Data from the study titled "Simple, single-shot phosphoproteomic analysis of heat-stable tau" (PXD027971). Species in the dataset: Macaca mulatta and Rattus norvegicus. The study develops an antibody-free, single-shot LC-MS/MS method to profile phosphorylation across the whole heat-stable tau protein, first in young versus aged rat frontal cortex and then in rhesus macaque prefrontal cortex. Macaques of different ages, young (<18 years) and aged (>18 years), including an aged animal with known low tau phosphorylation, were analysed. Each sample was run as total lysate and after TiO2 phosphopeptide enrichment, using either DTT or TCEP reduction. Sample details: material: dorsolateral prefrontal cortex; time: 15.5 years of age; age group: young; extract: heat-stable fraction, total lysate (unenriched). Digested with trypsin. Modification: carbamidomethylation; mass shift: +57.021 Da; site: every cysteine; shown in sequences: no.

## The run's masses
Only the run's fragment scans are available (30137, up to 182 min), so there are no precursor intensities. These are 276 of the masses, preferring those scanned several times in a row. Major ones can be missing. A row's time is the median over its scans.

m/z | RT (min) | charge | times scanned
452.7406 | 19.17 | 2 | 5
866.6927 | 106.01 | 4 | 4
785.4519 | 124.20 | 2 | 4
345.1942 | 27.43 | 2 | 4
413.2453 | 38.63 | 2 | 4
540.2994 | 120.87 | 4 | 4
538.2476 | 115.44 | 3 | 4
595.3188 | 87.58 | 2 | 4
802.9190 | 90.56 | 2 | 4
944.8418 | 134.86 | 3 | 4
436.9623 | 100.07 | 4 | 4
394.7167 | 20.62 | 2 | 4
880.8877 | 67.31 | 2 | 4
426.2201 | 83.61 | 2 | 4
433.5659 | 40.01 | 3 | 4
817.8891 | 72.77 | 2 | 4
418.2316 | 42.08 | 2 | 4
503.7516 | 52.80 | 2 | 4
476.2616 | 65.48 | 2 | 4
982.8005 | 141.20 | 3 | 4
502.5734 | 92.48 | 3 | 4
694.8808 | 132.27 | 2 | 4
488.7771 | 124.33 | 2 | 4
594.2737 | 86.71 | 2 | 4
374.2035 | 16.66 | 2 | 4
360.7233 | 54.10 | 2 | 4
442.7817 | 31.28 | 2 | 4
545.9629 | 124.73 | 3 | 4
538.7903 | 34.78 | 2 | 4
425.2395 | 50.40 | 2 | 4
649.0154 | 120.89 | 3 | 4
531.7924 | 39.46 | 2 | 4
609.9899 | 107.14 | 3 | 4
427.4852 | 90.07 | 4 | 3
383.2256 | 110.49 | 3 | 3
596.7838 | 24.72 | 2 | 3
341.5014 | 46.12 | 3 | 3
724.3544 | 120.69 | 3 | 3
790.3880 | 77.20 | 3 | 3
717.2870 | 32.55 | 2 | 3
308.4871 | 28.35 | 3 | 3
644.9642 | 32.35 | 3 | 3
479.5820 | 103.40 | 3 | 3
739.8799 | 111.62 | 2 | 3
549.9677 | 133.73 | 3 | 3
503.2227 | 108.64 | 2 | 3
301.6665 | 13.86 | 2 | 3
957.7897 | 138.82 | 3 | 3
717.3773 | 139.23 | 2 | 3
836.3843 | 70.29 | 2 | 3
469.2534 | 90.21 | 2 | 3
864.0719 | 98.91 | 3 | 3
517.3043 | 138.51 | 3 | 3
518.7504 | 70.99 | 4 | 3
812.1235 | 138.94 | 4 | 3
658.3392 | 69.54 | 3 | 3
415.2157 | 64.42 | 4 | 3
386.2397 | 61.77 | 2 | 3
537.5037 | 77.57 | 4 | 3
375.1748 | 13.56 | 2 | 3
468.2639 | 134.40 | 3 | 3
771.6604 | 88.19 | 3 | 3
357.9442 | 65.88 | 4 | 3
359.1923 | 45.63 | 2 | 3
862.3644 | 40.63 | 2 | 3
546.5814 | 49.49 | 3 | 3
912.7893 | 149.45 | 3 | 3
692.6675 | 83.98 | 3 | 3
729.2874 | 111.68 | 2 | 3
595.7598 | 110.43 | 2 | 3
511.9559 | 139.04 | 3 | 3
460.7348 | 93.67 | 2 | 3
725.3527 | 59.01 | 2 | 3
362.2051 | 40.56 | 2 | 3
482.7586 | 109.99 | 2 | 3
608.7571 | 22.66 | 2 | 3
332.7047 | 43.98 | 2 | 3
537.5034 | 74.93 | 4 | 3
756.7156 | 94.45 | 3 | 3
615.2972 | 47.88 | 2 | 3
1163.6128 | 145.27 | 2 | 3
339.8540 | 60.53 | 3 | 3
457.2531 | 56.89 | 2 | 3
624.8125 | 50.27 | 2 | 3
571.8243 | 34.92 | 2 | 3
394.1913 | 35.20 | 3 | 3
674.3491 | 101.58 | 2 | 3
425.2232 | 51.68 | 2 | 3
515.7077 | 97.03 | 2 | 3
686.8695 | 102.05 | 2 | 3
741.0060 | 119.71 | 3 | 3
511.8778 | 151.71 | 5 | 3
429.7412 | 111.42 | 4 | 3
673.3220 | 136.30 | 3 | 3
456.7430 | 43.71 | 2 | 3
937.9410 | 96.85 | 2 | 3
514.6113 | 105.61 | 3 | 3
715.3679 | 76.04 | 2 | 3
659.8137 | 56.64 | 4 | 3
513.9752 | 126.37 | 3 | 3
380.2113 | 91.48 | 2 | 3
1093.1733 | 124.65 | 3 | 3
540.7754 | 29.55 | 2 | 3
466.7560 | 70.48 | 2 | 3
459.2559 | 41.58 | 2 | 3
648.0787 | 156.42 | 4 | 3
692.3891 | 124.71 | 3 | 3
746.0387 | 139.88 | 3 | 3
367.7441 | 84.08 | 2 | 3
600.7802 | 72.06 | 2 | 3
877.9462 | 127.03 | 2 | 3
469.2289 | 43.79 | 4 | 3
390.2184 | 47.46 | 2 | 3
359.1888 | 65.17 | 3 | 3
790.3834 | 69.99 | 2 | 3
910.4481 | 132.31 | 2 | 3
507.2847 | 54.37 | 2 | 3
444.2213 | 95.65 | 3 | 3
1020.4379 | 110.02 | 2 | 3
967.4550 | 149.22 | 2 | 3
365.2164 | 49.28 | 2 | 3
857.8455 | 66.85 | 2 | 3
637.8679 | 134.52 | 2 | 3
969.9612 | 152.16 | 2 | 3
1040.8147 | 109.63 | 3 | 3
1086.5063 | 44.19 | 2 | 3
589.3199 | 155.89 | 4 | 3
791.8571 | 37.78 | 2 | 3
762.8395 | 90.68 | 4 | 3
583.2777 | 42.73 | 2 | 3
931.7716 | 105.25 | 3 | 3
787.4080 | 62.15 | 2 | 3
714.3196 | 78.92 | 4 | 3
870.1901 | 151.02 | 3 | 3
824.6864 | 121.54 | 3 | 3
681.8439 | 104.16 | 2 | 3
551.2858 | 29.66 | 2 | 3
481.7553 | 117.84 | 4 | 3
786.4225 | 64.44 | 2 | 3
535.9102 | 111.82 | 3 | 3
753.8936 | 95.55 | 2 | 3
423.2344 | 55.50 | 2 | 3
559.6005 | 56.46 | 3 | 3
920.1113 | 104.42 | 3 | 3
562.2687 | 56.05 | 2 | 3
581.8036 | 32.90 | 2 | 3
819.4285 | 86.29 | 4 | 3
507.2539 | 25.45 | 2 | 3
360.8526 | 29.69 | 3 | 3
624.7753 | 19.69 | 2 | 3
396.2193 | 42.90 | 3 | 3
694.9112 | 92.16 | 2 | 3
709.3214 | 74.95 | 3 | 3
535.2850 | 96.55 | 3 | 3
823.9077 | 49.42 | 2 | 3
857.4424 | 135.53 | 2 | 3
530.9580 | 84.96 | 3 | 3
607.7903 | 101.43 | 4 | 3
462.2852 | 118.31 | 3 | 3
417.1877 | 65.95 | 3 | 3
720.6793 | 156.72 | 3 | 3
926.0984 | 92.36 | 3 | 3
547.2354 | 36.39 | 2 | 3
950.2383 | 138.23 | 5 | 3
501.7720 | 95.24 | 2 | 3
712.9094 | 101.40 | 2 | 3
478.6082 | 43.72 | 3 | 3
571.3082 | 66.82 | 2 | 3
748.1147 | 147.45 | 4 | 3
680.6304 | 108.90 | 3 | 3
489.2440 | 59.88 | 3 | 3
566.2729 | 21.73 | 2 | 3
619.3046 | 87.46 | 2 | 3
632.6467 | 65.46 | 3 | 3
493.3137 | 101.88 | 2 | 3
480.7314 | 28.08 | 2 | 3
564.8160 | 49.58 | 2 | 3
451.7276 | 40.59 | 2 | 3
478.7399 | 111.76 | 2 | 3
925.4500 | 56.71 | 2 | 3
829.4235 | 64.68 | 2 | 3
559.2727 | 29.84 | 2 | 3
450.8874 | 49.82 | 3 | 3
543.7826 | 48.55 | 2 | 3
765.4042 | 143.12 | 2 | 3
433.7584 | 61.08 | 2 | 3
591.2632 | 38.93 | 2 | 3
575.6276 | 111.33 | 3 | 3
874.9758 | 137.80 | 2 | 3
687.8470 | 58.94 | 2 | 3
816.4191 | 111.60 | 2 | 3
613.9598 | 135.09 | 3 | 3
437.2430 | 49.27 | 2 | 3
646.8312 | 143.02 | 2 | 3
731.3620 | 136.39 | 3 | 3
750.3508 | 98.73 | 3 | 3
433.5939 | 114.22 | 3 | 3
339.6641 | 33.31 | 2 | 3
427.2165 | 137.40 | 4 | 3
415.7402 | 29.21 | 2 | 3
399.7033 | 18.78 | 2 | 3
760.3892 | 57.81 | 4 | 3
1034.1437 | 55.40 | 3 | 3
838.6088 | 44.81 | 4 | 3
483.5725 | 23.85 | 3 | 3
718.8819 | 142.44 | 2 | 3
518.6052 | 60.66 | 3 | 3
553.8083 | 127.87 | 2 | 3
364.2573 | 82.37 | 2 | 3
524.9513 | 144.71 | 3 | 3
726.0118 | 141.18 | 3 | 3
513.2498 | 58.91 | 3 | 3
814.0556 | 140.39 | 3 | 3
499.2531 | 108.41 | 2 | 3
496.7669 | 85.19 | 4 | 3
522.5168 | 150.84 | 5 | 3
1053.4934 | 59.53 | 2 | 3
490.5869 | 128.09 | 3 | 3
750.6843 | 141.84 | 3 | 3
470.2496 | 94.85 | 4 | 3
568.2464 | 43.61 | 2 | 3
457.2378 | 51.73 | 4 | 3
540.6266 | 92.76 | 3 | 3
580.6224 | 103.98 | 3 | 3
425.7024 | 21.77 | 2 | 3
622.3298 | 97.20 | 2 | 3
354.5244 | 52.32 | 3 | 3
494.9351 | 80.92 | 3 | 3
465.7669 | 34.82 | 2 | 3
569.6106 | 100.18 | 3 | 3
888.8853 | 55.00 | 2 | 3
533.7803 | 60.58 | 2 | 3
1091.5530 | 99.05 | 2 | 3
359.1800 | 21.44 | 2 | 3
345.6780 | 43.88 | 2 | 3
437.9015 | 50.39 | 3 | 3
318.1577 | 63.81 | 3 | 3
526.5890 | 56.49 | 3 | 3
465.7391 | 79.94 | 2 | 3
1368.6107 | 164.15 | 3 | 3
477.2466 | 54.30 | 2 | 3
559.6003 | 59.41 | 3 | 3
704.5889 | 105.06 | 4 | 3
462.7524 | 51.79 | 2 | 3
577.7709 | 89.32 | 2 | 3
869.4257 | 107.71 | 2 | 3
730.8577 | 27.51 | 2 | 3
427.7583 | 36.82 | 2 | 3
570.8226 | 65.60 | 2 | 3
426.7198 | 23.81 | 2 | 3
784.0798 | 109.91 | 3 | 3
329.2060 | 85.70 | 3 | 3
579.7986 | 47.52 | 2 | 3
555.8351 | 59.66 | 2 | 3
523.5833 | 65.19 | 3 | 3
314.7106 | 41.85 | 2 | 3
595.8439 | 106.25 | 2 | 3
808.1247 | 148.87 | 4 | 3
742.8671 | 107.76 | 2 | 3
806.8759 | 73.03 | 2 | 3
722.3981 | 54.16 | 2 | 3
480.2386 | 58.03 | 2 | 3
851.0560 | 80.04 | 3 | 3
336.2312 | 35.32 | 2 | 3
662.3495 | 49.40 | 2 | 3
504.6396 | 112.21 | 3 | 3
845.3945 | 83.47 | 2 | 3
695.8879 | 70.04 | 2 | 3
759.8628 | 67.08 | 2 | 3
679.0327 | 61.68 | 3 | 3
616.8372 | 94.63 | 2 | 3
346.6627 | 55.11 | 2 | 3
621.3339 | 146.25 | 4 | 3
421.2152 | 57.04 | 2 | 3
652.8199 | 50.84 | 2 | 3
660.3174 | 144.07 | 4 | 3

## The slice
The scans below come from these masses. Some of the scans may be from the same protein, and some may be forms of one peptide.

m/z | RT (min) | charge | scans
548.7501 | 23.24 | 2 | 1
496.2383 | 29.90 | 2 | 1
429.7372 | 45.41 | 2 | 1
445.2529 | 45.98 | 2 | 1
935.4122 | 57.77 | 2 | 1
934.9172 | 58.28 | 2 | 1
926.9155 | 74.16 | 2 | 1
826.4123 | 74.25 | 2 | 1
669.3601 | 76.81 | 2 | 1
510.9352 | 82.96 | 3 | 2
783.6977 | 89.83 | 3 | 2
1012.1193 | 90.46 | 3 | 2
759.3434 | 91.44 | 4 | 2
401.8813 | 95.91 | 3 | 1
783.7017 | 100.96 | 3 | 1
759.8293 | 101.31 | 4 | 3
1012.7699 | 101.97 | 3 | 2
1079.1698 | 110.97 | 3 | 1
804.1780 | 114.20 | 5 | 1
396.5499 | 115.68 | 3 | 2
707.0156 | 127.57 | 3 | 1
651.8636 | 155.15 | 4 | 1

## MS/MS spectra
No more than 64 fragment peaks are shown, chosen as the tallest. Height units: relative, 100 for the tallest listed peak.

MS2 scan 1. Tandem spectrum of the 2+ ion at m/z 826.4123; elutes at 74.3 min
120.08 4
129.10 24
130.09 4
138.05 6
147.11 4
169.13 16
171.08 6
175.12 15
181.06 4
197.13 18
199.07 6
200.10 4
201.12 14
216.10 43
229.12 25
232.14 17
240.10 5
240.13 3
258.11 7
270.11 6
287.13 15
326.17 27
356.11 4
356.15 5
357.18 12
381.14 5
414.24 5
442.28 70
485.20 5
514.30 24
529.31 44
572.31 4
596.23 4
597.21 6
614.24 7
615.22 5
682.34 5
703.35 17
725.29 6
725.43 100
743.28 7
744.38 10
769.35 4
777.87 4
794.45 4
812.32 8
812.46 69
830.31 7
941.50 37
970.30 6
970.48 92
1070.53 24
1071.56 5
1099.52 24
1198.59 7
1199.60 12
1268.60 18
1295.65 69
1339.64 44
What each peak is:
175.12: y(1) +R
514.30: y(4) +PEL
970.48: y(8)
1099.52: y(9) +E
1198.59: y(10) +V
1295.65: y(11) +P
229.12: b(2) +VE
357.18: b(3) +Q
682.34: b(6) +PVE
703.35: y(12)-H2O++
201.12: a(2)
326.17: int. PVE
Candidate sequences:
  VEQPVEPETEPELR (confidence 99%)
Source protein: Apolipoprotein E (APOE, Q28502)

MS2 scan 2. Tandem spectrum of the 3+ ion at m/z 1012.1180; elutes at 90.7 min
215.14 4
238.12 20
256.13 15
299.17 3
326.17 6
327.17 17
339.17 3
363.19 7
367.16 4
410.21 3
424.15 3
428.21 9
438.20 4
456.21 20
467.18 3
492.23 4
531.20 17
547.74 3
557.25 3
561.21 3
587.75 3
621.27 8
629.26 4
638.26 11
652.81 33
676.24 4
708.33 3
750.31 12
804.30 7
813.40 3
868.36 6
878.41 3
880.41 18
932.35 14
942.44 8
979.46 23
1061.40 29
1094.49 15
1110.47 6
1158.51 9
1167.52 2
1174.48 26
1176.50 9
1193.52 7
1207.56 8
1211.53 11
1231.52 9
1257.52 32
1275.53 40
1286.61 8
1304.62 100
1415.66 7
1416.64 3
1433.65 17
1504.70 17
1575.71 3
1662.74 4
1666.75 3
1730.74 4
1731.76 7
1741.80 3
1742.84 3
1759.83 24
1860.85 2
What each peak is:
363.19: y(3) +SEK
492.23: y(4) +E
621.27: y(5) +E
750.31: y(6) +E
878.41: y(7) +K
979.46: y(8) +T
1094.49: y(9) +D
547.74: y(9)++
1207.56: y(10) +L
1304.62: y(11) +P
652.81: y(11)++
1433.65: y(12) +E
1504.70: y(13) +A
1575.71: y(14) +A
1662.74: y(15) +S
1759.83: y(16) +P
880.41: y(16)++
1860.85: y(17) +T
424.15: b(3) +M[Oxidation]EF
561.21: b(4) +H
676.24: b(5) +D
804.30: b(6) +Q
932.35: b(7) +Q
1061.40: b(8) +E
531.20: b(8)++
1174.48: b(9) +L
587.75: b(9)++
1275.53: b(10) +T
638.26: b(10)++
1730.74: b(15)
1286.61: y(11)-H2O
1415.66: y(12)-H2O
1416.64: y(12)-NH3
708.33: y(12)-H2O++
1741.80: y(16)-H2O
868.36: b(7)-CH4SO
1211.53: b(10)-CH4SO
1257.52: b(10)-H2O
629.26: b(10)-H2O++
215.14: int. LT
238.12: int. PSA-H2O
256.13: int. PSA
326.17: int. PLD
327.17: int. PSAA
456.21: int. PSAAE
Candidate sequences:
  M[Oxidation]EFHDQQELTPSAAEPLDTKEEESEK (confidence 99%)
Source protein: Microtubule-associated protein (EGK_04746, G7N8T0)

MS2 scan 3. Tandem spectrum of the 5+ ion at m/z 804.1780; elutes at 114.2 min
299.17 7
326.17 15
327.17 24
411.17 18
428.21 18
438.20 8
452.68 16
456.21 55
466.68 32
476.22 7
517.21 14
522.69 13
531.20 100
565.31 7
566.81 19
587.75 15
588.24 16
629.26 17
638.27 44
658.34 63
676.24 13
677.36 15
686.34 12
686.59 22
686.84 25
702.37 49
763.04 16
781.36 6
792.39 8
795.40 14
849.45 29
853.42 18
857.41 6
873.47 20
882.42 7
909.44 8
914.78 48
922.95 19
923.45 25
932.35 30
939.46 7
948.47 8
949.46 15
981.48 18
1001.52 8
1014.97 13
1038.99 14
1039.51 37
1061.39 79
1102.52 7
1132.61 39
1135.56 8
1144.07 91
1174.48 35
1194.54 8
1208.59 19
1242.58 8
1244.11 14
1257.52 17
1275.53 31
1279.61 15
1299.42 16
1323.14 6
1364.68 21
Relative to scan 2, this peptide measures about 982.52 Da heavier. Recurring here: that scan's b(5), b(7), b(8), b(8)++, b(9), b(9)++, b(10) and b(10)++. Moved by the same mass, divided by the ion's charge: scan 2's y(9)++ to 1038.99 (y(18)++ here), y(11)++ to 1144.07 (y(20)++ here).
What each peak is:
658.34: y(6)
873.47: y(8) +SK
1001.52: y(9) +Q
565.31: y(10)++ +K
981.48: y(17)++
1038.99: y(18)++ +D
1144.07: y(20)++ +PL
763.04: y(20)+++
1208.59: y(21)++ +E
1244.11: y(22)++ +A
1279.61: y(23)++ +A
853.42: y(23)+++
1323.14: y(24)++ +S
882.42: y(24)+++
914.78: y(25)+++ +P
948.47: y(26)+++ +T
676.24: b(5)
932.35: b(7) +QQ
466.68: b(7)++
1061.39: b(8) +E
531.20: b(8)++
1174.48: b(9) +L
587.75: b(9)++
1275.53: b(10) +T
638.27: b(10)++
1135.56: y(20)-NH3++
522.69: b(8)-NH3++
1257.52: b(10)-H2O
629.26: b(10)-H2O++
326.17: int. PLD
327.17: int. PSAA
456.21: int. PSAAE
588.24: b(9)++ M+1
Candidate sequences:
  M[Oxidation]EFHDQQELTPSAAEPLDTKEEESEKQSKPGEDLK (confidence 90%)
Source protein: Microtubule-associated protein (EGK_04746, G7N8T0)

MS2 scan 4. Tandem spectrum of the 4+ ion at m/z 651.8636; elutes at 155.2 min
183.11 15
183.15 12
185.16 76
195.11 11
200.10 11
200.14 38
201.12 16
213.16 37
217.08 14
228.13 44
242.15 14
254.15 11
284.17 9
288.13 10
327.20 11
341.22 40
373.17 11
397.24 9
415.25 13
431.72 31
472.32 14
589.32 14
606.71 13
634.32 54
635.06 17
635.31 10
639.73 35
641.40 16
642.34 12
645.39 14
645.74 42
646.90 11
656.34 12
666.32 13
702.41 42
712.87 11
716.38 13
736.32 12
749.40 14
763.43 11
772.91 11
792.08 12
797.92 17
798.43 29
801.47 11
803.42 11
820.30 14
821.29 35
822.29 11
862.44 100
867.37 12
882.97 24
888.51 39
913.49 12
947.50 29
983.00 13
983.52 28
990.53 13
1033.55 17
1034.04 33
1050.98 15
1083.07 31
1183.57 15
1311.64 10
What each peak is:
284.17: y(2) +HK
1183.57: y(10)
1311.64: y(11) +K
656.34: y(11)++
712.87: y(12)++ +L
797.92: y(14)++ +AV
882.97: y(16)++ +AV
947.50: y(17)++ +E
983.00: y(18)++ +A
1033.55: y(19)++ +T
1083.07: y(20)++ +V
213.16: b(2) +IV
341.22: b(3) +Q
185.16: a(2)
242.15: int. AVA
327.20: int. VQV
373.17: int. TAEA
798.43: y(14)++ M+1
Candidate sequences:
  IVQVVTAEAVAVLKGEQEKEAQHK (confidence 90%)
Source protein: Microtubule-associated protein (EGK_04746, G7N8T0)

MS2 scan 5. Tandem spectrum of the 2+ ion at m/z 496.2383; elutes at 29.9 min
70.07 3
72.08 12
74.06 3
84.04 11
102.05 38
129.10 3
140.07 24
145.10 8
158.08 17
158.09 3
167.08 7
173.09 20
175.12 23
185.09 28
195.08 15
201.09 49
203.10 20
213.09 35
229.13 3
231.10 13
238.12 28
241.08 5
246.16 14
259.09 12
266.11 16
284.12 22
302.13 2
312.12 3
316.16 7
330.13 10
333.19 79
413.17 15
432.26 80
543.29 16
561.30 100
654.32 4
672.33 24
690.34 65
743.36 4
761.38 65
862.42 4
What each peak is:
175.12: y(1) +R
246.16: y(2) +A
333.19: y(3) +S
432.26: y(4) +V
561.30: y(5) +E
690.34: y(6) +E
761.38: y(7) +A
862.42: y(8) +T
231.10: b(2) +ET
302.13: b(3) +A
158.09: y(1)-NH3
229.13: y(2)-NH3
316.16: y(3)-NH3
543.29: y(5)-H2O
672.33: y(6)-H2O
743.36: y(7)-H2O
213.09: b(2)-H2O
284.12: b(3)-H2O
413.17: b(4)-H2O
102.05: a(1)
203.10: a(2)
145.10: int. TA-CO
173.09: int. TA
201.09: int. AE
241.08: int. EE-H2O
259.09: int. EE
312.12: int. AEE-H2O
330.13: int. AEE
72.08: imm(V)
74.06: imm(T)
84.04: imm(E-H2O)
Candidate sequences:
  ETAEEVSAR (confidence 99%)
Source protein: Microtubule-associated protein (EGK_04746, G7N8T0)

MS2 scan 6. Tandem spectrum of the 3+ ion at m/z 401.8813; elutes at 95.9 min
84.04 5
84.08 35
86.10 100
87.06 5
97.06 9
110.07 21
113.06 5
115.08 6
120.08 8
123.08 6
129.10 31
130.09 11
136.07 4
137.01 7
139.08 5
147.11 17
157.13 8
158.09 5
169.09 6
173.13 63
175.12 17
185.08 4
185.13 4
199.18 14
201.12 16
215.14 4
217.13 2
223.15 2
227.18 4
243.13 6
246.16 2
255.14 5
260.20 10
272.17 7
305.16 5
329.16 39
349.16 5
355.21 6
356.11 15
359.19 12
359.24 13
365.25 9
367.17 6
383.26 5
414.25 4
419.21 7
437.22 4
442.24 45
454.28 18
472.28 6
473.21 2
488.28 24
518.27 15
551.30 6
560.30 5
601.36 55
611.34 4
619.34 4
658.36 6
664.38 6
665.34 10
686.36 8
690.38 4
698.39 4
What each peak is:
175.12: y(1) +R
272.17: y(2) +P
419.21: y(3) +M[Oxidation]
518.27: y(4) +V
665.34: y(5) +F
329.16: b(3) +RGD
442.24: b(4) +L
686.36: b(6) +PF
158.09: y(1)-NH3
255.14: y(2)-NH3
355.21: y(3)-CH4SO
454.28: y(4)-CH4SO
698.39: y(6)-CH4SO
414.25: a(4)
658.36: a(6)
86.10: imm(L/I)
120.08: imm(F)
Candidate sequences:
  RGDLPFVM[Oxidation]PR (confidence 99%)
Source protein: Myosin-9 (MYH9, A0A1D5R5P8)

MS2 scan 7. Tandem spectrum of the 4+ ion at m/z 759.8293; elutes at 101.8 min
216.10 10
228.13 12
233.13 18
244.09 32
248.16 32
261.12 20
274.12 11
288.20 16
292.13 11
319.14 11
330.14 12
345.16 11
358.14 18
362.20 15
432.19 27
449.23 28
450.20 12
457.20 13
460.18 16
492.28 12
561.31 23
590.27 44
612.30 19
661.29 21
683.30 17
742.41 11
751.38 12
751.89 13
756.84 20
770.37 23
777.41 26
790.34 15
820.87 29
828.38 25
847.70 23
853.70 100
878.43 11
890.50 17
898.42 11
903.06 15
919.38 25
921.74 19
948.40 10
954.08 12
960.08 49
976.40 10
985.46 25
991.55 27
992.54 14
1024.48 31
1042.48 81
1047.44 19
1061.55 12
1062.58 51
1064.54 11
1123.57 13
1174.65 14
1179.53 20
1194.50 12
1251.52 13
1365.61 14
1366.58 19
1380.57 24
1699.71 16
What each peak is:
248.16: y(2) +TK
362.20: y(3) +N
449.23: y(4) +S
612.30: y(5) +Y
770.37: y(7) +GT
898.42: y(8) +Q
985.46: y(9) +S
1042.48: y(10) +G
1179.53: y(11) +H
590.27: y(11)++
1365.61: y(13) +GE
683.30: y(13)++
756.84: y(14)++ +F
820.87: y(16)++ +GA
903.06: y(24)+++
960.08: y(26)+++ +NG
330.14: b(4)
460.18: b(5)-NH3
319.14: int. NGF
432.19: int. YR[Deamidated]E-H2O
450.20: int. YR[Deamidated]E
Candidate sequences:
  SANGFPYR[Deamidated]EDEEGAFGEHGSQGTYSNTK (confidence 35%)
  SAN[Deamidated]GFPYREDEEGAFGEHGSQGTYSNTK (confidence 25%)
  SANGFPYREDEEGAFGEHGSQGTYSNTK as its M+1 isotope (confidence 25%)
Source protein: Microtubule-associated protein (EGK_04746, G7N8T0)

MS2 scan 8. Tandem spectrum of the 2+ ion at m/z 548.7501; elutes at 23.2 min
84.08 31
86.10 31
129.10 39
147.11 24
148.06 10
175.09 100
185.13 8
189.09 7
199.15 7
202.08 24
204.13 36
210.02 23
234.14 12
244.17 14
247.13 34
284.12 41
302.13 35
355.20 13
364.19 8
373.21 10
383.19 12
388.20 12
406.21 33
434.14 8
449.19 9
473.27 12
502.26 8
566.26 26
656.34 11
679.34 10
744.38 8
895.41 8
What each peak is:
147.11: y(1) +K
566.26: y(5)
679.34: y(6) +I
895.41: y(8) +SE
202.08: b(2) +SN
129.10: y(1)-H2O
502.26: y(5)-CH4SO
744.38: y(7)-CH4SO
84.08: imm(K-NH3)
86.10: imm(L/I)
Candidate sequences:
  SNSEISGQM[Oxidation]K (confidence 90%)
Source protein: Adenomatous polyposis coli protein (EGK_16751, G7MVJ3)

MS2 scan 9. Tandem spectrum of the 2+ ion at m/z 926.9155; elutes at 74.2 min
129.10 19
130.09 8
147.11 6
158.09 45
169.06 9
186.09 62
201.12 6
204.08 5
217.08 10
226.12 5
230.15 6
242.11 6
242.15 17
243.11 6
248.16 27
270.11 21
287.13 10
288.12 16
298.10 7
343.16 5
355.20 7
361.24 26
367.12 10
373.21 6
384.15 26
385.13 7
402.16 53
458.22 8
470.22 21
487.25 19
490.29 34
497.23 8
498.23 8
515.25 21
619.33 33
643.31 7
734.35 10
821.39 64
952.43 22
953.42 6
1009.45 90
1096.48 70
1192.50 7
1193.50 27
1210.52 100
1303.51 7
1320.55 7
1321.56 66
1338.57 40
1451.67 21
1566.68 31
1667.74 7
What each peak is:
147.11: y(1) +K
248.16: y(2) +T
361.24: y(3) +L
490.29: y(4) +E
619.33: y(5) +E
734.35: y(6) +D
821.39: y(7) +S
952.43: y(8) +M
1009.45: y(9) +G
1096.48: y(10) +S
1210.52: y(11) +N
1338.57: y(12) +Q
1451.67: y(13) +L
1566.68: y(14) +D
1667.74: y(15) +T
186.09: b(2) +NA
287.13: b(3) +T
402.16: b(4) +D
515.25: b(5) +L
643.31: b(6) +Q
129.10: y(1)-H2O
130.09: y(1)-NH3
230.15: y(2)-H2O
1192.50: y(11)-H2O
1193.50: y(11)-NH3
1321.56: y(12)-NH3
169.06: b(2)-NH3
270.11: b(3)-NH3
384.15: b(4)-H2O
385.13: b(4)-NH3
497.23: b(5)-H2O
498.23: b(5)-NH3
158.09: a(2)
487.25: a(5)
217.08: int. TD
242.15: int. LQ
243.11: int. QN
288.12: int. ATD
458.22: int. TDLQ
Candidate sequences:
  NATDLQNSGMSDEELTK (confidence 99%)
Source protein: Peroxisomal biogenesis factor 19 (PEX19, H9ERK8)

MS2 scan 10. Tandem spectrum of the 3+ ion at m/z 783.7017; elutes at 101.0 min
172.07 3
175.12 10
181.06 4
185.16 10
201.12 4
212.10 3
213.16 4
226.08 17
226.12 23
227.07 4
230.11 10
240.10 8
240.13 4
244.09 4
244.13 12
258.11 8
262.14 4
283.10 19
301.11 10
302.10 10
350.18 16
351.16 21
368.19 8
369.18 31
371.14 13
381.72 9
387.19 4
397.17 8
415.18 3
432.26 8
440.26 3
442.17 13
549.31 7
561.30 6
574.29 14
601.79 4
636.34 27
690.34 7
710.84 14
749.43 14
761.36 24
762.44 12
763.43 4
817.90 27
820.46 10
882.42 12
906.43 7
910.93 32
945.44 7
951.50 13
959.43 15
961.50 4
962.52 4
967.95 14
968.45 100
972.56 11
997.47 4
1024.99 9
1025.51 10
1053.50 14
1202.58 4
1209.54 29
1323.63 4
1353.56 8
Compared with scan 5, this peptide measures about 1357.62 Da heavier. The peaks in common include that scan's y(1), y(4), y(5) and y(6).
What each peak is:
175.12: y(1) +R
432.26: y(4) +VSA
561.30: y(5) +E
690.34: y(6) +E
574.29: y(10)++
710.84: y(13)++ +SAD
761.36: y(14)++ +T
817.90: y(15)++ +L
882.42: y(16)++ +E
910.93: y(17)++ +G
968.45: y(18)++ +N[Deamidated]
1024.99: y(19)++ +I
1053.50: y(20)++ +G
244.09: b(2) +EN
301.11: b(3) +G
226.08: b(2)-H2O
227.07: b(2)-NH3
283.10: b(3)-H2O
397.17: b(4)-NH3
172.07: int. NG
302.10: int. N[Deamidated]GE
387.19: int. EVSA
Candidate sequences:
  ENGIN[Deamidated]GELTSADRETAEEVSAR (confidence 95%)
Source protein: Microtubule-associated protein (EGK_04746, G7N8T0)

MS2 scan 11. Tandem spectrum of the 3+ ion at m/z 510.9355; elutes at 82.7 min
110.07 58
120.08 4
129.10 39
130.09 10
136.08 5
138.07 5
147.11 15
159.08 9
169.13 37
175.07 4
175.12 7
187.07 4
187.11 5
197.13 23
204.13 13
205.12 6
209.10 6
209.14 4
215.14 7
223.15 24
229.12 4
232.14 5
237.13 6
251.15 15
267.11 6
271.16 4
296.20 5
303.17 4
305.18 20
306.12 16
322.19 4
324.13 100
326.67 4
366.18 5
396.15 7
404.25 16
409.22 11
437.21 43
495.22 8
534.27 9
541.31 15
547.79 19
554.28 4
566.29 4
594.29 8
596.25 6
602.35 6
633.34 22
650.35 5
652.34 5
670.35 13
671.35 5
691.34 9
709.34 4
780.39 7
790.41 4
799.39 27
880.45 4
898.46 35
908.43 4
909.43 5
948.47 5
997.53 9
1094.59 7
What each peak is:
147.11: y(1) +K
204.13: y(2) +G
305.18: y(3) +T
404.25: y(4) +V
541.31: y(5) +H
271.16: y(5)++
670.35: y(6) +E
799.39: y(7) +E
898.46: y(8) +V
997.53: y(9) +V
1094.59: y(10) +P
547.79: y(10)++
187.07: b(2) +DA
324.13: b(3) +H
437.21: b(4) +I
534.27: b(5) +P
633.34: b(6) +V
129.10: y(1)-H2O
130.09: y(1)-NH3
187.11: y(2)-NH3
652.34: y(6)-H2O
326.67: y(6)-H2O++
880.45: y(8)-H2O
306.12: b(3)-H2O
159.08: a(2)
409.22: a(4)
169.13: int. PV-CO
197.13: int. PV
209.10: int. AH
209.14: int. HV-CO
223.15: int. HI-CO
229.12: int. VE
237.13: int. HV
251.15: int. HI
267.11: int. EH
296.20: int. PVV
322.19: int. AHI
366.18: int. EHV
396.15: int. EEH
495.22: int. VEEH
554.28: int. PVVEE
691.34: int. PVVEEH
110.07: imm(H)
Candidate sequences:
  DAHIPVVEEHVTGK (confidence 99%)
Source protein: a variant or close relative of Microtubule-associated protein (EGK_04746, G7N8T0)

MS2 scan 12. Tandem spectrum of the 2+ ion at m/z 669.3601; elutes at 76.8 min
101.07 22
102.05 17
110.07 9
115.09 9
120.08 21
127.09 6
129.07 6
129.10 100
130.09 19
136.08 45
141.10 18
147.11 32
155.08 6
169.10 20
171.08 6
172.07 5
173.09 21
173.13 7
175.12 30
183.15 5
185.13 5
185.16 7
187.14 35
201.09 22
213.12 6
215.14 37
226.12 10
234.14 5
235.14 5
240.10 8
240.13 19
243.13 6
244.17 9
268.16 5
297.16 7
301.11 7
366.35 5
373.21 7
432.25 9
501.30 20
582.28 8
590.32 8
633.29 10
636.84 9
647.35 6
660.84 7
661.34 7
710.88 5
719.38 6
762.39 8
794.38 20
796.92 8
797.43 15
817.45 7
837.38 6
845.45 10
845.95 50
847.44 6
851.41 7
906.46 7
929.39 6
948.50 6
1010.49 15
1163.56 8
What each peak is:
147.11: y(1) +K
234.14: y(2) +S
501.30: y(5) +PAV
719.38: y(7) +M[Oxidation]A
1010.49: y(9) +YQ
215.14: b(2) +TL
129.10: y(1)-H2O
130.09: y(1)-NH3
187.14: a(2)
660.84: precursor-NH3++
240.13: int. APA
268.16: int. PAV
101.07: imm(Q)
136.08: imm(Y)
661.34: precursor-NH3++ M+1
Candidate sequences:
  TLIYQM[Oxidation]APAVSK (confidence 99%)
Source protein: Adenomatous polyposis coli protein (EGK_16751, G7MVJ3)

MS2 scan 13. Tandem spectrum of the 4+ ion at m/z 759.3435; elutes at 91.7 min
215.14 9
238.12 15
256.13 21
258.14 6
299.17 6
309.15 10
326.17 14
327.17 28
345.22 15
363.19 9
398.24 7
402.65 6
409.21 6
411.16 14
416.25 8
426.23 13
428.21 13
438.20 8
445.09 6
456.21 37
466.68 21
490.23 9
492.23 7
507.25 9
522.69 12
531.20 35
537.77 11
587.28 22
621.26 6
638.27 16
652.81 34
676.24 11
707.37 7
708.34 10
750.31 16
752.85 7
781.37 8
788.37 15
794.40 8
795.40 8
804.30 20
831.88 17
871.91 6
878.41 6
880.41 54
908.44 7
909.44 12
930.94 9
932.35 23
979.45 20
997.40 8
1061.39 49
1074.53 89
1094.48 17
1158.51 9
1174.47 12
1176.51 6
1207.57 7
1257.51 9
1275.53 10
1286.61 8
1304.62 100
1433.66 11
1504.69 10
The same neutral mass as scan 2, at another charge. Recurring here: scan 2's y(8), y(9), y(10), y(11), y(11)++, y(12), y(13) and y(16)++.
What each peak is:
363.19: y(3) +SEK
492.23: y(4) +E
750.31: y(6) +EE
878.41: y(7) +K
979.45: y(8) +T
490.23: y(8)++
1094.48: y(9) +D
1207.57: y(10) +L
1304.62: y(11) +P
652.81: y(11)++
1433.66: y(12) +E
1504.69: y(13) +A
752.85: y(13)++
788.37: y(14)++ +A
831.88: y(15)++ +S
880.41: y(16)++ +P
587.28: y(16)+++
930.94: y(17)++ +T
676.24: b(5)
804.30: b(6) +Q
402.65: b(6)++
932.35: b(7) +Q
466.68: b(7)++
1061.39: b(8) +E
531.20: b(8)++
1174.47: b(9) +L
1275.53: b(10) +T
638.27: b(10)++
258.14: y(2)-H2O
1286.61: y(11)-H2O
997.40: b(8)-CH4SO
522.69: b(8)-NH3++
1257.51: b(10)-H2O
215.14: int. LT
238.12: int. PSA-H2O
256.13: int. PSA
326.17: int. PLD
327.17: int. PSAA
456.21: int. PSAAE
Candidate sequences:
  M[Oxidation]EFHDQQELTPSAAEPLDTKEEESEK (confidence 99%)
Source protein: Microtubule-associated protein (EGK_04746, G7N8T0)
Likely also present: GVSGDRDENSFSLNSSLSSSAR/3 at m/z 758.02, with y(5) 507.25, y(7) 707.37, y(8) 794.40, y(9) 908.44

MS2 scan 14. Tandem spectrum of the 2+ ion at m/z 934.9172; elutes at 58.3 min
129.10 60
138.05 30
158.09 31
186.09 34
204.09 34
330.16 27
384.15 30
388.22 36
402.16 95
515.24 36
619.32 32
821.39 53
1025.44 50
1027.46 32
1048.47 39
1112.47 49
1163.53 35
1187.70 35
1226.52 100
Compared with scan 9, this peptide measures about 16.00 Da heavier. Recurring here: that scan's b(2), b(4), b(5), y(5) and y(7). Shifted by that mass: that scan's y(9) to 1025.44, y(10) to 1112.47, y(11) to 1226.52.
What each peak is:
619.32: y(5)
821.39: y(7) +SD
1025.44: y(9) +GM[Oxidation]
1112.47: y(10) +S
1226.52: y(11) +N
186.09: b(2) +NA
402.16: b(4) +TD
515.24: b(5) +L
129.10: y(1)-H2O
384.15: b(4)-H2O
158.09: a(2)
330.16: int. TDL
Candidate sequences:
  NATDLQNSGM[Oxidation]SDEELTK (confidence 99%)
Source protein: Peroxisomal biogenesis factor 19 (PEX19, H9ERK8)

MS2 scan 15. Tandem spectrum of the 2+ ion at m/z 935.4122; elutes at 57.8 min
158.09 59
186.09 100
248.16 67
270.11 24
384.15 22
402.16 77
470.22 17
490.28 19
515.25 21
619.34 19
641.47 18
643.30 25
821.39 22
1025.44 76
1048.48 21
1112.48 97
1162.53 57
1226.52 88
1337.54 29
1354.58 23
What each peak is:
248.16: y(2) +TK
490.28: y(4) +EL
619.34: y(5) +E
821.39: y(7) +SD
1025.44: y(9) +GM[Oxidation]
1112.48: y(10) +S
1226.52: y(11) +N
1354.58: y(12) +Q
186.09: b(2) +NA
402.16: b(4) +TD
515.25: b(5) +L
643.30: b(6) +Q
1048.48: y(10)-CH4SO
1162.53: y(11)-CH4SO
1337.54: y(12)-NH3
270.11: b(3)-NH3
384.15: b(4)-H2O
158.09: a(2)
Candidate sequences:
  NATDLQNSGM[Oxidation]SDEELTK as its M+1 isotope (confidence 99%)
Source protein: Peroxisomal biogenesis factor 19 (PEX19, H9ERK8)

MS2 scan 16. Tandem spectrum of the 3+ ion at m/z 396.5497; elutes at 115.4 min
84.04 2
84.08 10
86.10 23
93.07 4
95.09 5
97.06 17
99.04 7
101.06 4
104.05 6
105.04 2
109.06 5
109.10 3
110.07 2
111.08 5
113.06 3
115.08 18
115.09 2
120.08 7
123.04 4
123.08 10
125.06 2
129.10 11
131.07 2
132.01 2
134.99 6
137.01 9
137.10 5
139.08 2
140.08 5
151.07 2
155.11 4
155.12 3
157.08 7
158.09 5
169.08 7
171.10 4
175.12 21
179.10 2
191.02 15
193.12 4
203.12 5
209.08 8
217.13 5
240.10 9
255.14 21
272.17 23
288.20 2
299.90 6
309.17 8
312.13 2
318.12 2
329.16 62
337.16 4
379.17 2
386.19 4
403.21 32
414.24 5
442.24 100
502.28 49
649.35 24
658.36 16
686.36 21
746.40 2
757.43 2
Compared with scan 6, the neutral mass is about 15.99 Da lighter. The peaks in common include scan 6's b(3), b(4), b(6), y(1) and y(2). Moved by the same mass: that scan's y(3) to 403.21, y(4) to 502.28, y(5) to 649.35.
What each peak is:
175.12: y(1) +R
272.17: y(2) +P
403.21: y(3) +M
502.28: y(4) +V
649.35: y(5) +F
746.40: y(6) +P
329.16: b(3) +RGD
442.24: b(4) +L
686.36: b(6) +PF
158.09: y(1)-NH3
255.14: y(2)-NH3
386.19: y(3)-NH3
312.13: b(3)-NH3
414.24: a(4)
658.36: a(6)
86.10: imm(L/I)
104.05: imm(M)
120.08: imm(F)
Candidate sequences:
  RGDLPFVMPR (confidence 99%)
Source protein: Myosin-9 (MYH9, A0A1D5R5P8)

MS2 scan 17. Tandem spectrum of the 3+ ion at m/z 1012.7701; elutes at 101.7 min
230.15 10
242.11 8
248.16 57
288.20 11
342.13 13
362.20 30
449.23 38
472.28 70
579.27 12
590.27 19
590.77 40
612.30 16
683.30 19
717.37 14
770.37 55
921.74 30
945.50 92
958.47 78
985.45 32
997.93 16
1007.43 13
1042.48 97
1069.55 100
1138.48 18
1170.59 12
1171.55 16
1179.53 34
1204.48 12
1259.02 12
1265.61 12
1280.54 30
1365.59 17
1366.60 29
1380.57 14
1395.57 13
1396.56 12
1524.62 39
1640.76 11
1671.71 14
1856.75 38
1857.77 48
What each peak is:
248.16: y(2) +TK
362.20: y(3) +N
449.23: y(4) +S
612.30: y(5) +Y
770.37: y(7) +GT
985.45: y(9) +SQ
1042.48: y(10) +G
1179.53: y(11) +H
590.27: y(11)++
1365.59: y(13) +GE
683.30: y(13)++
1007.43: y(19)++
921.74: y(25)+++
1138.48: b(10)
1396.56: b(12) +EE
1524.62: b(14) +GA
1671.71: b(15) +F
1857.77: b(17) +GE
230.15: y(2)-H2O
1204.48: b(23)-NH3++
Candidate sequences:
  SAN[Deamidated]GFPYREDEEGAFGEHGSQGTYSNTK (confidence 85%)
  another sequence or form (confidence 15%)
Source protein: Microtubule-associated protein (EGK_04746, G7N8T0)

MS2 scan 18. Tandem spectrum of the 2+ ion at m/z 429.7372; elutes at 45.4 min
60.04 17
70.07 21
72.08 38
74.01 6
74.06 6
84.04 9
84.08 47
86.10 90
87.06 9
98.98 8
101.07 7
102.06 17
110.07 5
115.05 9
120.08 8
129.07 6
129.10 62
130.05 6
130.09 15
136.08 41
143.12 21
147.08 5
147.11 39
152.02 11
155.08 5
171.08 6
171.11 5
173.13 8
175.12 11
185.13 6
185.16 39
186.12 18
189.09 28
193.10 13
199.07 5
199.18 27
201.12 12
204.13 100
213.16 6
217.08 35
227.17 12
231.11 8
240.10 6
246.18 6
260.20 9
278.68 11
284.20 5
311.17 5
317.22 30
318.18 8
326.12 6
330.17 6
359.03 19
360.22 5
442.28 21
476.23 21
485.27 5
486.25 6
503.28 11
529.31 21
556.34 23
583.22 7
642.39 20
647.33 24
What each peak is:
175.12: y(1) +R
442.28: y(4) +PVA
529.31: y(5) +S
642.39: y(6) +L
217.08: b(2) +SE
330.17: b(3) +L
199.07: b(2)-H2O
60.04: a(1)
189.09: a(2)
70.07: imm(P)
72.08: imm(V)
84.04: imm(E-H2O)
86.10: imm(L/I)
102.06: imm(E)
Candidate sequences:
  SELSPVAR (confidence 95%)
Source protein: Adenomatous polyposis coli protein (EGK_16751, G7MVJ3)

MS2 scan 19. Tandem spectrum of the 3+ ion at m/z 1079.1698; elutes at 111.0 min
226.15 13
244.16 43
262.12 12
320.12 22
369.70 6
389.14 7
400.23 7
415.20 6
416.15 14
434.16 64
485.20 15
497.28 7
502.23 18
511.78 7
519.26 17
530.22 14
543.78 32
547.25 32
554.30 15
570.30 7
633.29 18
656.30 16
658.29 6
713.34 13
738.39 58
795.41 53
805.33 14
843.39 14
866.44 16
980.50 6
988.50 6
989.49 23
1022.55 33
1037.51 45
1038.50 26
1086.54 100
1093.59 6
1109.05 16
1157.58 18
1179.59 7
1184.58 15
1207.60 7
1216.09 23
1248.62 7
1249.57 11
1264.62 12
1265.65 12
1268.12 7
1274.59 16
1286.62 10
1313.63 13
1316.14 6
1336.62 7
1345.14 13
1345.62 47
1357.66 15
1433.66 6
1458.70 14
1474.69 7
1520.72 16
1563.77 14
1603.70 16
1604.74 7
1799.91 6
What each peak is:
244.16: y(2) +PK
989.49: y(9)
1086.54: y(10) +P
543.78: y(10)++
1157.58: y(11) +A
1286.62: y(12) +E
1357.66: y(13) +A
1458.70: y(14) +T
1216.09: y(22)++
320.12: b(3) +DGF
434.16: b(4) +N
547.25: b(5) +I
805.33: b(7) +EE
226.15: y(2)-H2O
1022.55: y(10)-CH4SO
511.78: y(10)-CH4SO++
1093.59: y(11)-CH4SO
1336.62: y(24)-NH3++
416.15: b(4)-H2O
530.22: b(5)-NH3
658.29: b(6)-H2O
519.26: a(5)
262.12: int. FN
633.29: int. PYEDK
Candidate sequences:
  DGFNIEEPYEDKPDKTAEAPPSEAM[Oxidation]TLPK (confidence 90%)
Source protein: a variant or close relative of Microtubule-associated protein (EGK_04746, G7N8T0)

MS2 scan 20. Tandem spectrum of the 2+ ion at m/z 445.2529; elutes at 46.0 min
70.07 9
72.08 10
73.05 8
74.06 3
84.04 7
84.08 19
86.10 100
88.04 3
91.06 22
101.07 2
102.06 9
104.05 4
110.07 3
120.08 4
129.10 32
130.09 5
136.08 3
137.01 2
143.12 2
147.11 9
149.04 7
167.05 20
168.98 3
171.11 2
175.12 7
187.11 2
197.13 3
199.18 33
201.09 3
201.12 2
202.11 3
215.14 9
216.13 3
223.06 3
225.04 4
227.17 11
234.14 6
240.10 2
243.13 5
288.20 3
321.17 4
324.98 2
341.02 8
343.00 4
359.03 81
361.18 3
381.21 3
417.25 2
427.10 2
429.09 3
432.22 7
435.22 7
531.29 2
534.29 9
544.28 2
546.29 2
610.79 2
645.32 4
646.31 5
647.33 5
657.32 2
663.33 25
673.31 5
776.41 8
What each peak is:
147.11: y(1) +K
234.14: y(2) +S
321.17: y(3) +S
435.22: y(4) +N
534.29: y(5) +V
663.33: y(6) +E
776.41: y(7) +L
227.17: b(2) +LL
129.10: y(1)-H2O
130.09: y(1)-NH3
216.13: y(2)-H2O
645.32: y(6)-H2O
199.18: a(2)
215.14: int. LE-CO
243.13: int. LE
72.08: imm(V)
84.04: imm(E-H2O)
84.08: imm(K-NH3)
86.10: imm(L/I)
102.06: imm(E)
Candidate sequences:
  LLEVNSSK (confidence 99%)
Source protein: Thiamine-triphosphatase (THTPA, A0A1D5QKN1)

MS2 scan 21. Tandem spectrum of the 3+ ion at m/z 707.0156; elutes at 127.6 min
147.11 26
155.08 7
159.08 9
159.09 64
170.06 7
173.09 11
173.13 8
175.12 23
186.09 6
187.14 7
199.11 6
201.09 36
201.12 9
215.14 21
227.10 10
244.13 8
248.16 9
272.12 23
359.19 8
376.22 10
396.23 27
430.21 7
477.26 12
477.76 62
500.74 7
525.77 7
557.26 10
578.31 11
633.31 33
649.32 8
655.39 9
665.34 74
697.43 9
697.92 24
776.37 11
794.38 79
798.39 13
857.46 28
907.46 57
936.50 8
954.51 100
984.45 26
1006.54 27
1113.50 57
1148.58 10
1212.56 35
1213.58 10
What each peak is:
147.11: y(1) +K
248.16: y(2) +T
376.22: y(3) +Q
477.26: y(4) +T
578.31: y(5) +T
665.34: y(6) +S
794.38: y(7) +E
907.46: y(8) +L
1006.54: y(9) +V
215.14: b(2) +LT
798.39: b(7)
984.45: b(8) +W
1113.50: b(9) +E
557.26: b(9)++
1212.56: b(10) +V
359.19: y(3)-NH3
776.37: y(7)-H2O
187.14: a(2)
159.09: imm(W)
Candidate sequences:
  LTGLHEM[Oxidation]WEVLESTTQTK (confidence 99%)
Source protein: Spectrin beta chain (SPTBN1, I0FIZ4)

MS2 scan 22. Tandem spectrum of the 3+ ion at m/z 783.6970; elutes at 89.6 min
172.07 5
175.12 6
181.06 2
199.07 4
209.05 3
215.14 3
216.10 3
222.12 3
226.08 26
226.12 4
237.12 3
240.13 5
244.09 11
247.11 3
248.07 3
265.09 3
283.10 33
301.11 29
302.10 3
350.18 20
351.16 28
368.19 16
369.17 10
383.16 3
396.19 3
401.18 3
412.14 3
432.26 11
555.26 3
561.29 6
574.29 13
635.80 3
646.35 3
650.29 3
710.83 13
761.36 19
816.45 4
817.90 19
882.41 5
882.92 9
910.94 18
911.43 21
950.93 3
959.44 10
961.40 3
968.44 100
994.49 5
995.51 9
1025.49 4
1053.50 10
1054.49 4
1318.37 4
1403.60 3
What each peak is:
175.12: y(1) +R
432.26: y(4) +VSA
561.29: y(5) +E
574.29: y(10)++
710.83: y(13)++ +SAD
761.36: y(14)++ +T
817.90: y(15)++ +L
882.41: y(16)++ +E
910.94: y(17)++ +G
968.44: y(18)++ +N[Deamidated]
1053.50: y(20)++ +GI
244.09: b(2) +EN
301.11: b(3) +G
959.44: y(18)-H2O++
226.08: b(2)-H2O
283.10: b(3)-H2O
396.19: b(4)-H2O
216.10: a(2)
172.07: int. NG
215.14: int. LT
302.10: int. N[Deamidated]GE
882.92: y(16)++ M+1
Candidate sequences:
  ENGIN[Deamidated]GELTSADRETAEEVSAR (confidence 40%)
  another sequence or form (confidence 60%)
Source protein: Microtubule-associated protein (EGK_04746, G7N8T0), if the peptide is right

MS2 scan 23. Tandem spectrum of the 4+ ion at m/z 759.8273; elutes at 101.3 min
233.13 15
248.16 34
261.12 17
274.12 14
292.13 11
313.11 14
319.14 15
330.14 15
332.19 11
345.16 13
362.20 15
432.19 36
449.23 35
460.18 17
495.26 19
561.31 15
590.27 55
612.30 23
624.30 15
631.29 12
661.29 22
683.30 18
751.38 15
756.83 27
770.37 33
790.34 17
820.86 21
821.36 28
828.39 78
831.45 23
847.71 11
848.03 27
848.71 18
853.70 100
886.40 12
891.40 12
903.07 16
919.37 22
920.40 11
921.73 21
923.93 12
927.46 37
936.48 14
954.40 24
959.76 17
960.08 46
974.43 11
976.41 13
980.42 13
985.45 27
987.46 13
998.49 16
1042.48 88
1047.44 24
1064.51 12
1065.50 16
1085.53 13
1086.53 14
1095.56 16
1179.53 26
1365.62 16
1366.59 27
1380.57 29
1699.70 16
What each peak is:
248.16: y(2) +TK
362.20: y(3) +N
449.23: y(4) +S
612.30: y(5) +Y
770.37: y(7) +GT
985.45: y(9) +SQ
1042.48: y(10) +G
1179.53: y(11) +H
590.27: y(11)++
1365.62: y(13) +GE
683.30: y(13)++
756.83: y(14)++ +F
820.86: y(16)++ +GA
903.07: y(24)+++
960.08: y(26)+++ +NG
330.14: b(4)
313.11: b(4)-NH3
460.18: b(5)-NH3
319.14: int. NGF
821.36: y(16)++ M+1
Candidate sequences:
  SANGFPYR[Deamidated]EDEEGAFGEHGSQGTYSNTK (confidence 20%)
  SAN[Deamidated]GFPYREDEEGAFGEHGSQGTYSNTK (confidence 20%)
  another sequence or form (confidence 60%)
The peaks do not settle the modification site.
Source protein: Microtubule-associated protein (EGK_04746, G7N8T0), if the peptide is right

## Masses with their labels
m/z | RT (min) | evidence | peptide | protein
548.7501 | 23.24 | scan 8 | SNSEISGQM[Oxidation]K | Adenomatous polyposis coli protein (G7MVJ3)
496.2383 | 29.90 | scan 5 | ETAEEVSAR | Microtubule-associated protein (G7N8T0)
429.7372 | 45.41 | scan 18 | SELSPVAR | Adenomatous polyposis coli protein (G7MVJ3)
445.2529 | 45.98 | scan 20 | LLEVNSSK | THTPA
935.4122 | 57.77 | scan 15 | NATDLQNSGM[Oxidation]SDEELTK as its M+1 isotope | PEX19
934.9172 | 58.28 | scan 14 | NATDLQNSGM[Oxidation]SDEELTK | PEX19
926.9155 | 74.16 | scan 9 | NATDLQNSGMSDEELTK | PEX19
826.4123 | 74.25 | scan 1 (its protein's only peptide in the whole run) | VEQPVEPETEPELR | APOE (rests on one peptide)
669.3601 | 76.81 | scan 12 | TLIYQM[Oxidation]APAVSK | Adenomatous polyposis coli protein (G7MVJ3)
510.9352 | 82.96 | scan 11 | DAHIPVVEEHVTGK | a variant or close relative of Microtubule-associated protein (G7N8T0)
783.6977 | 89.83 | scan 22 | ENGIN[Deamidated]GELTSADRETAEEVSAR (only a guess) | Microtubule-associated protein (G7N8T0), if the peptide is right
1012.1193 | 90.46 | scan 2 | M[Oxidation]EFHDQQELTPSAAEPLDTKEEESEK | Microtubule-associated protein (G7N8T0)
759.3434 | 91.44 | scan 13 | M[Oxidation]EFHDQQELTPSAAEPLDTKEEESEK | Microtubule-associated protein (G7N8T0)
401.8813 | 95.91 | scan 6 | RGDLPFVM[Oxidation]PR | MYH9
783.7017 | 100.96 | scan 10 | ENGIN[Deamidated]GELTSADRETAEEVSAR | Microtubule-associated protein (G7N8T0)
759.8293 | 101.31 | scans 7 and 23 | SANGFPYR[Deamidated]EDEEGAFGEHGSQGTYSNTK (modification uncertain) | Microtubule-associated protein (G7N8T0)
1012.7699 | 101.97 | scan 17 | SAN[Deamidated]GFPYREDEEGAFGEHGSQGTYSNTK | Microtubule-associated protein (G7N8T0)
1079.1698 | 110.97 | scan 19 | DGFNIEEPYEDKPDKTAEAPPSEAM[Oxidation]TLPK | a variant or close relative of Microtubule-associated protein (G7N8T0)
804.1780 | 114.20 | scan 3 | M[Oxidation]EFHDQQELTPSAAEPLDTKEEESEKQSKPGEDLK | Microtubule-associated protein (G7N8T0)
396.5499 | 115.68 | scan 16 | RGDLPFVMPR | MYH9
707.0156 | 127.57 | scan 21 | LTGLHEM[Oxidation]WEVLESTTQTK | SPTBN1
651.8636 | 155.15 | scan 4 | IVQVVTAEAVAVLKGEQEKEAQHK | Microtubule-associated protein (G7N8T0)

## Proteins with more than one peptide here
- Scans 2, 3, 4, 5, 7, 10, 11, 13, 17 and 19: 8 peptides of Microtubule-associated protein (EGK_04746, G7N8T0) or of its close relatives. Scans 22 and 23 may belong here too.
- Scans 8, 12 and 18: 3 peptides of Adenomatous polyposis coli protein (EGK_16751, G7MVJ3). These scans cover residues 2300-2309, 2375-2382 and 2737-2748 of its 2937 residues.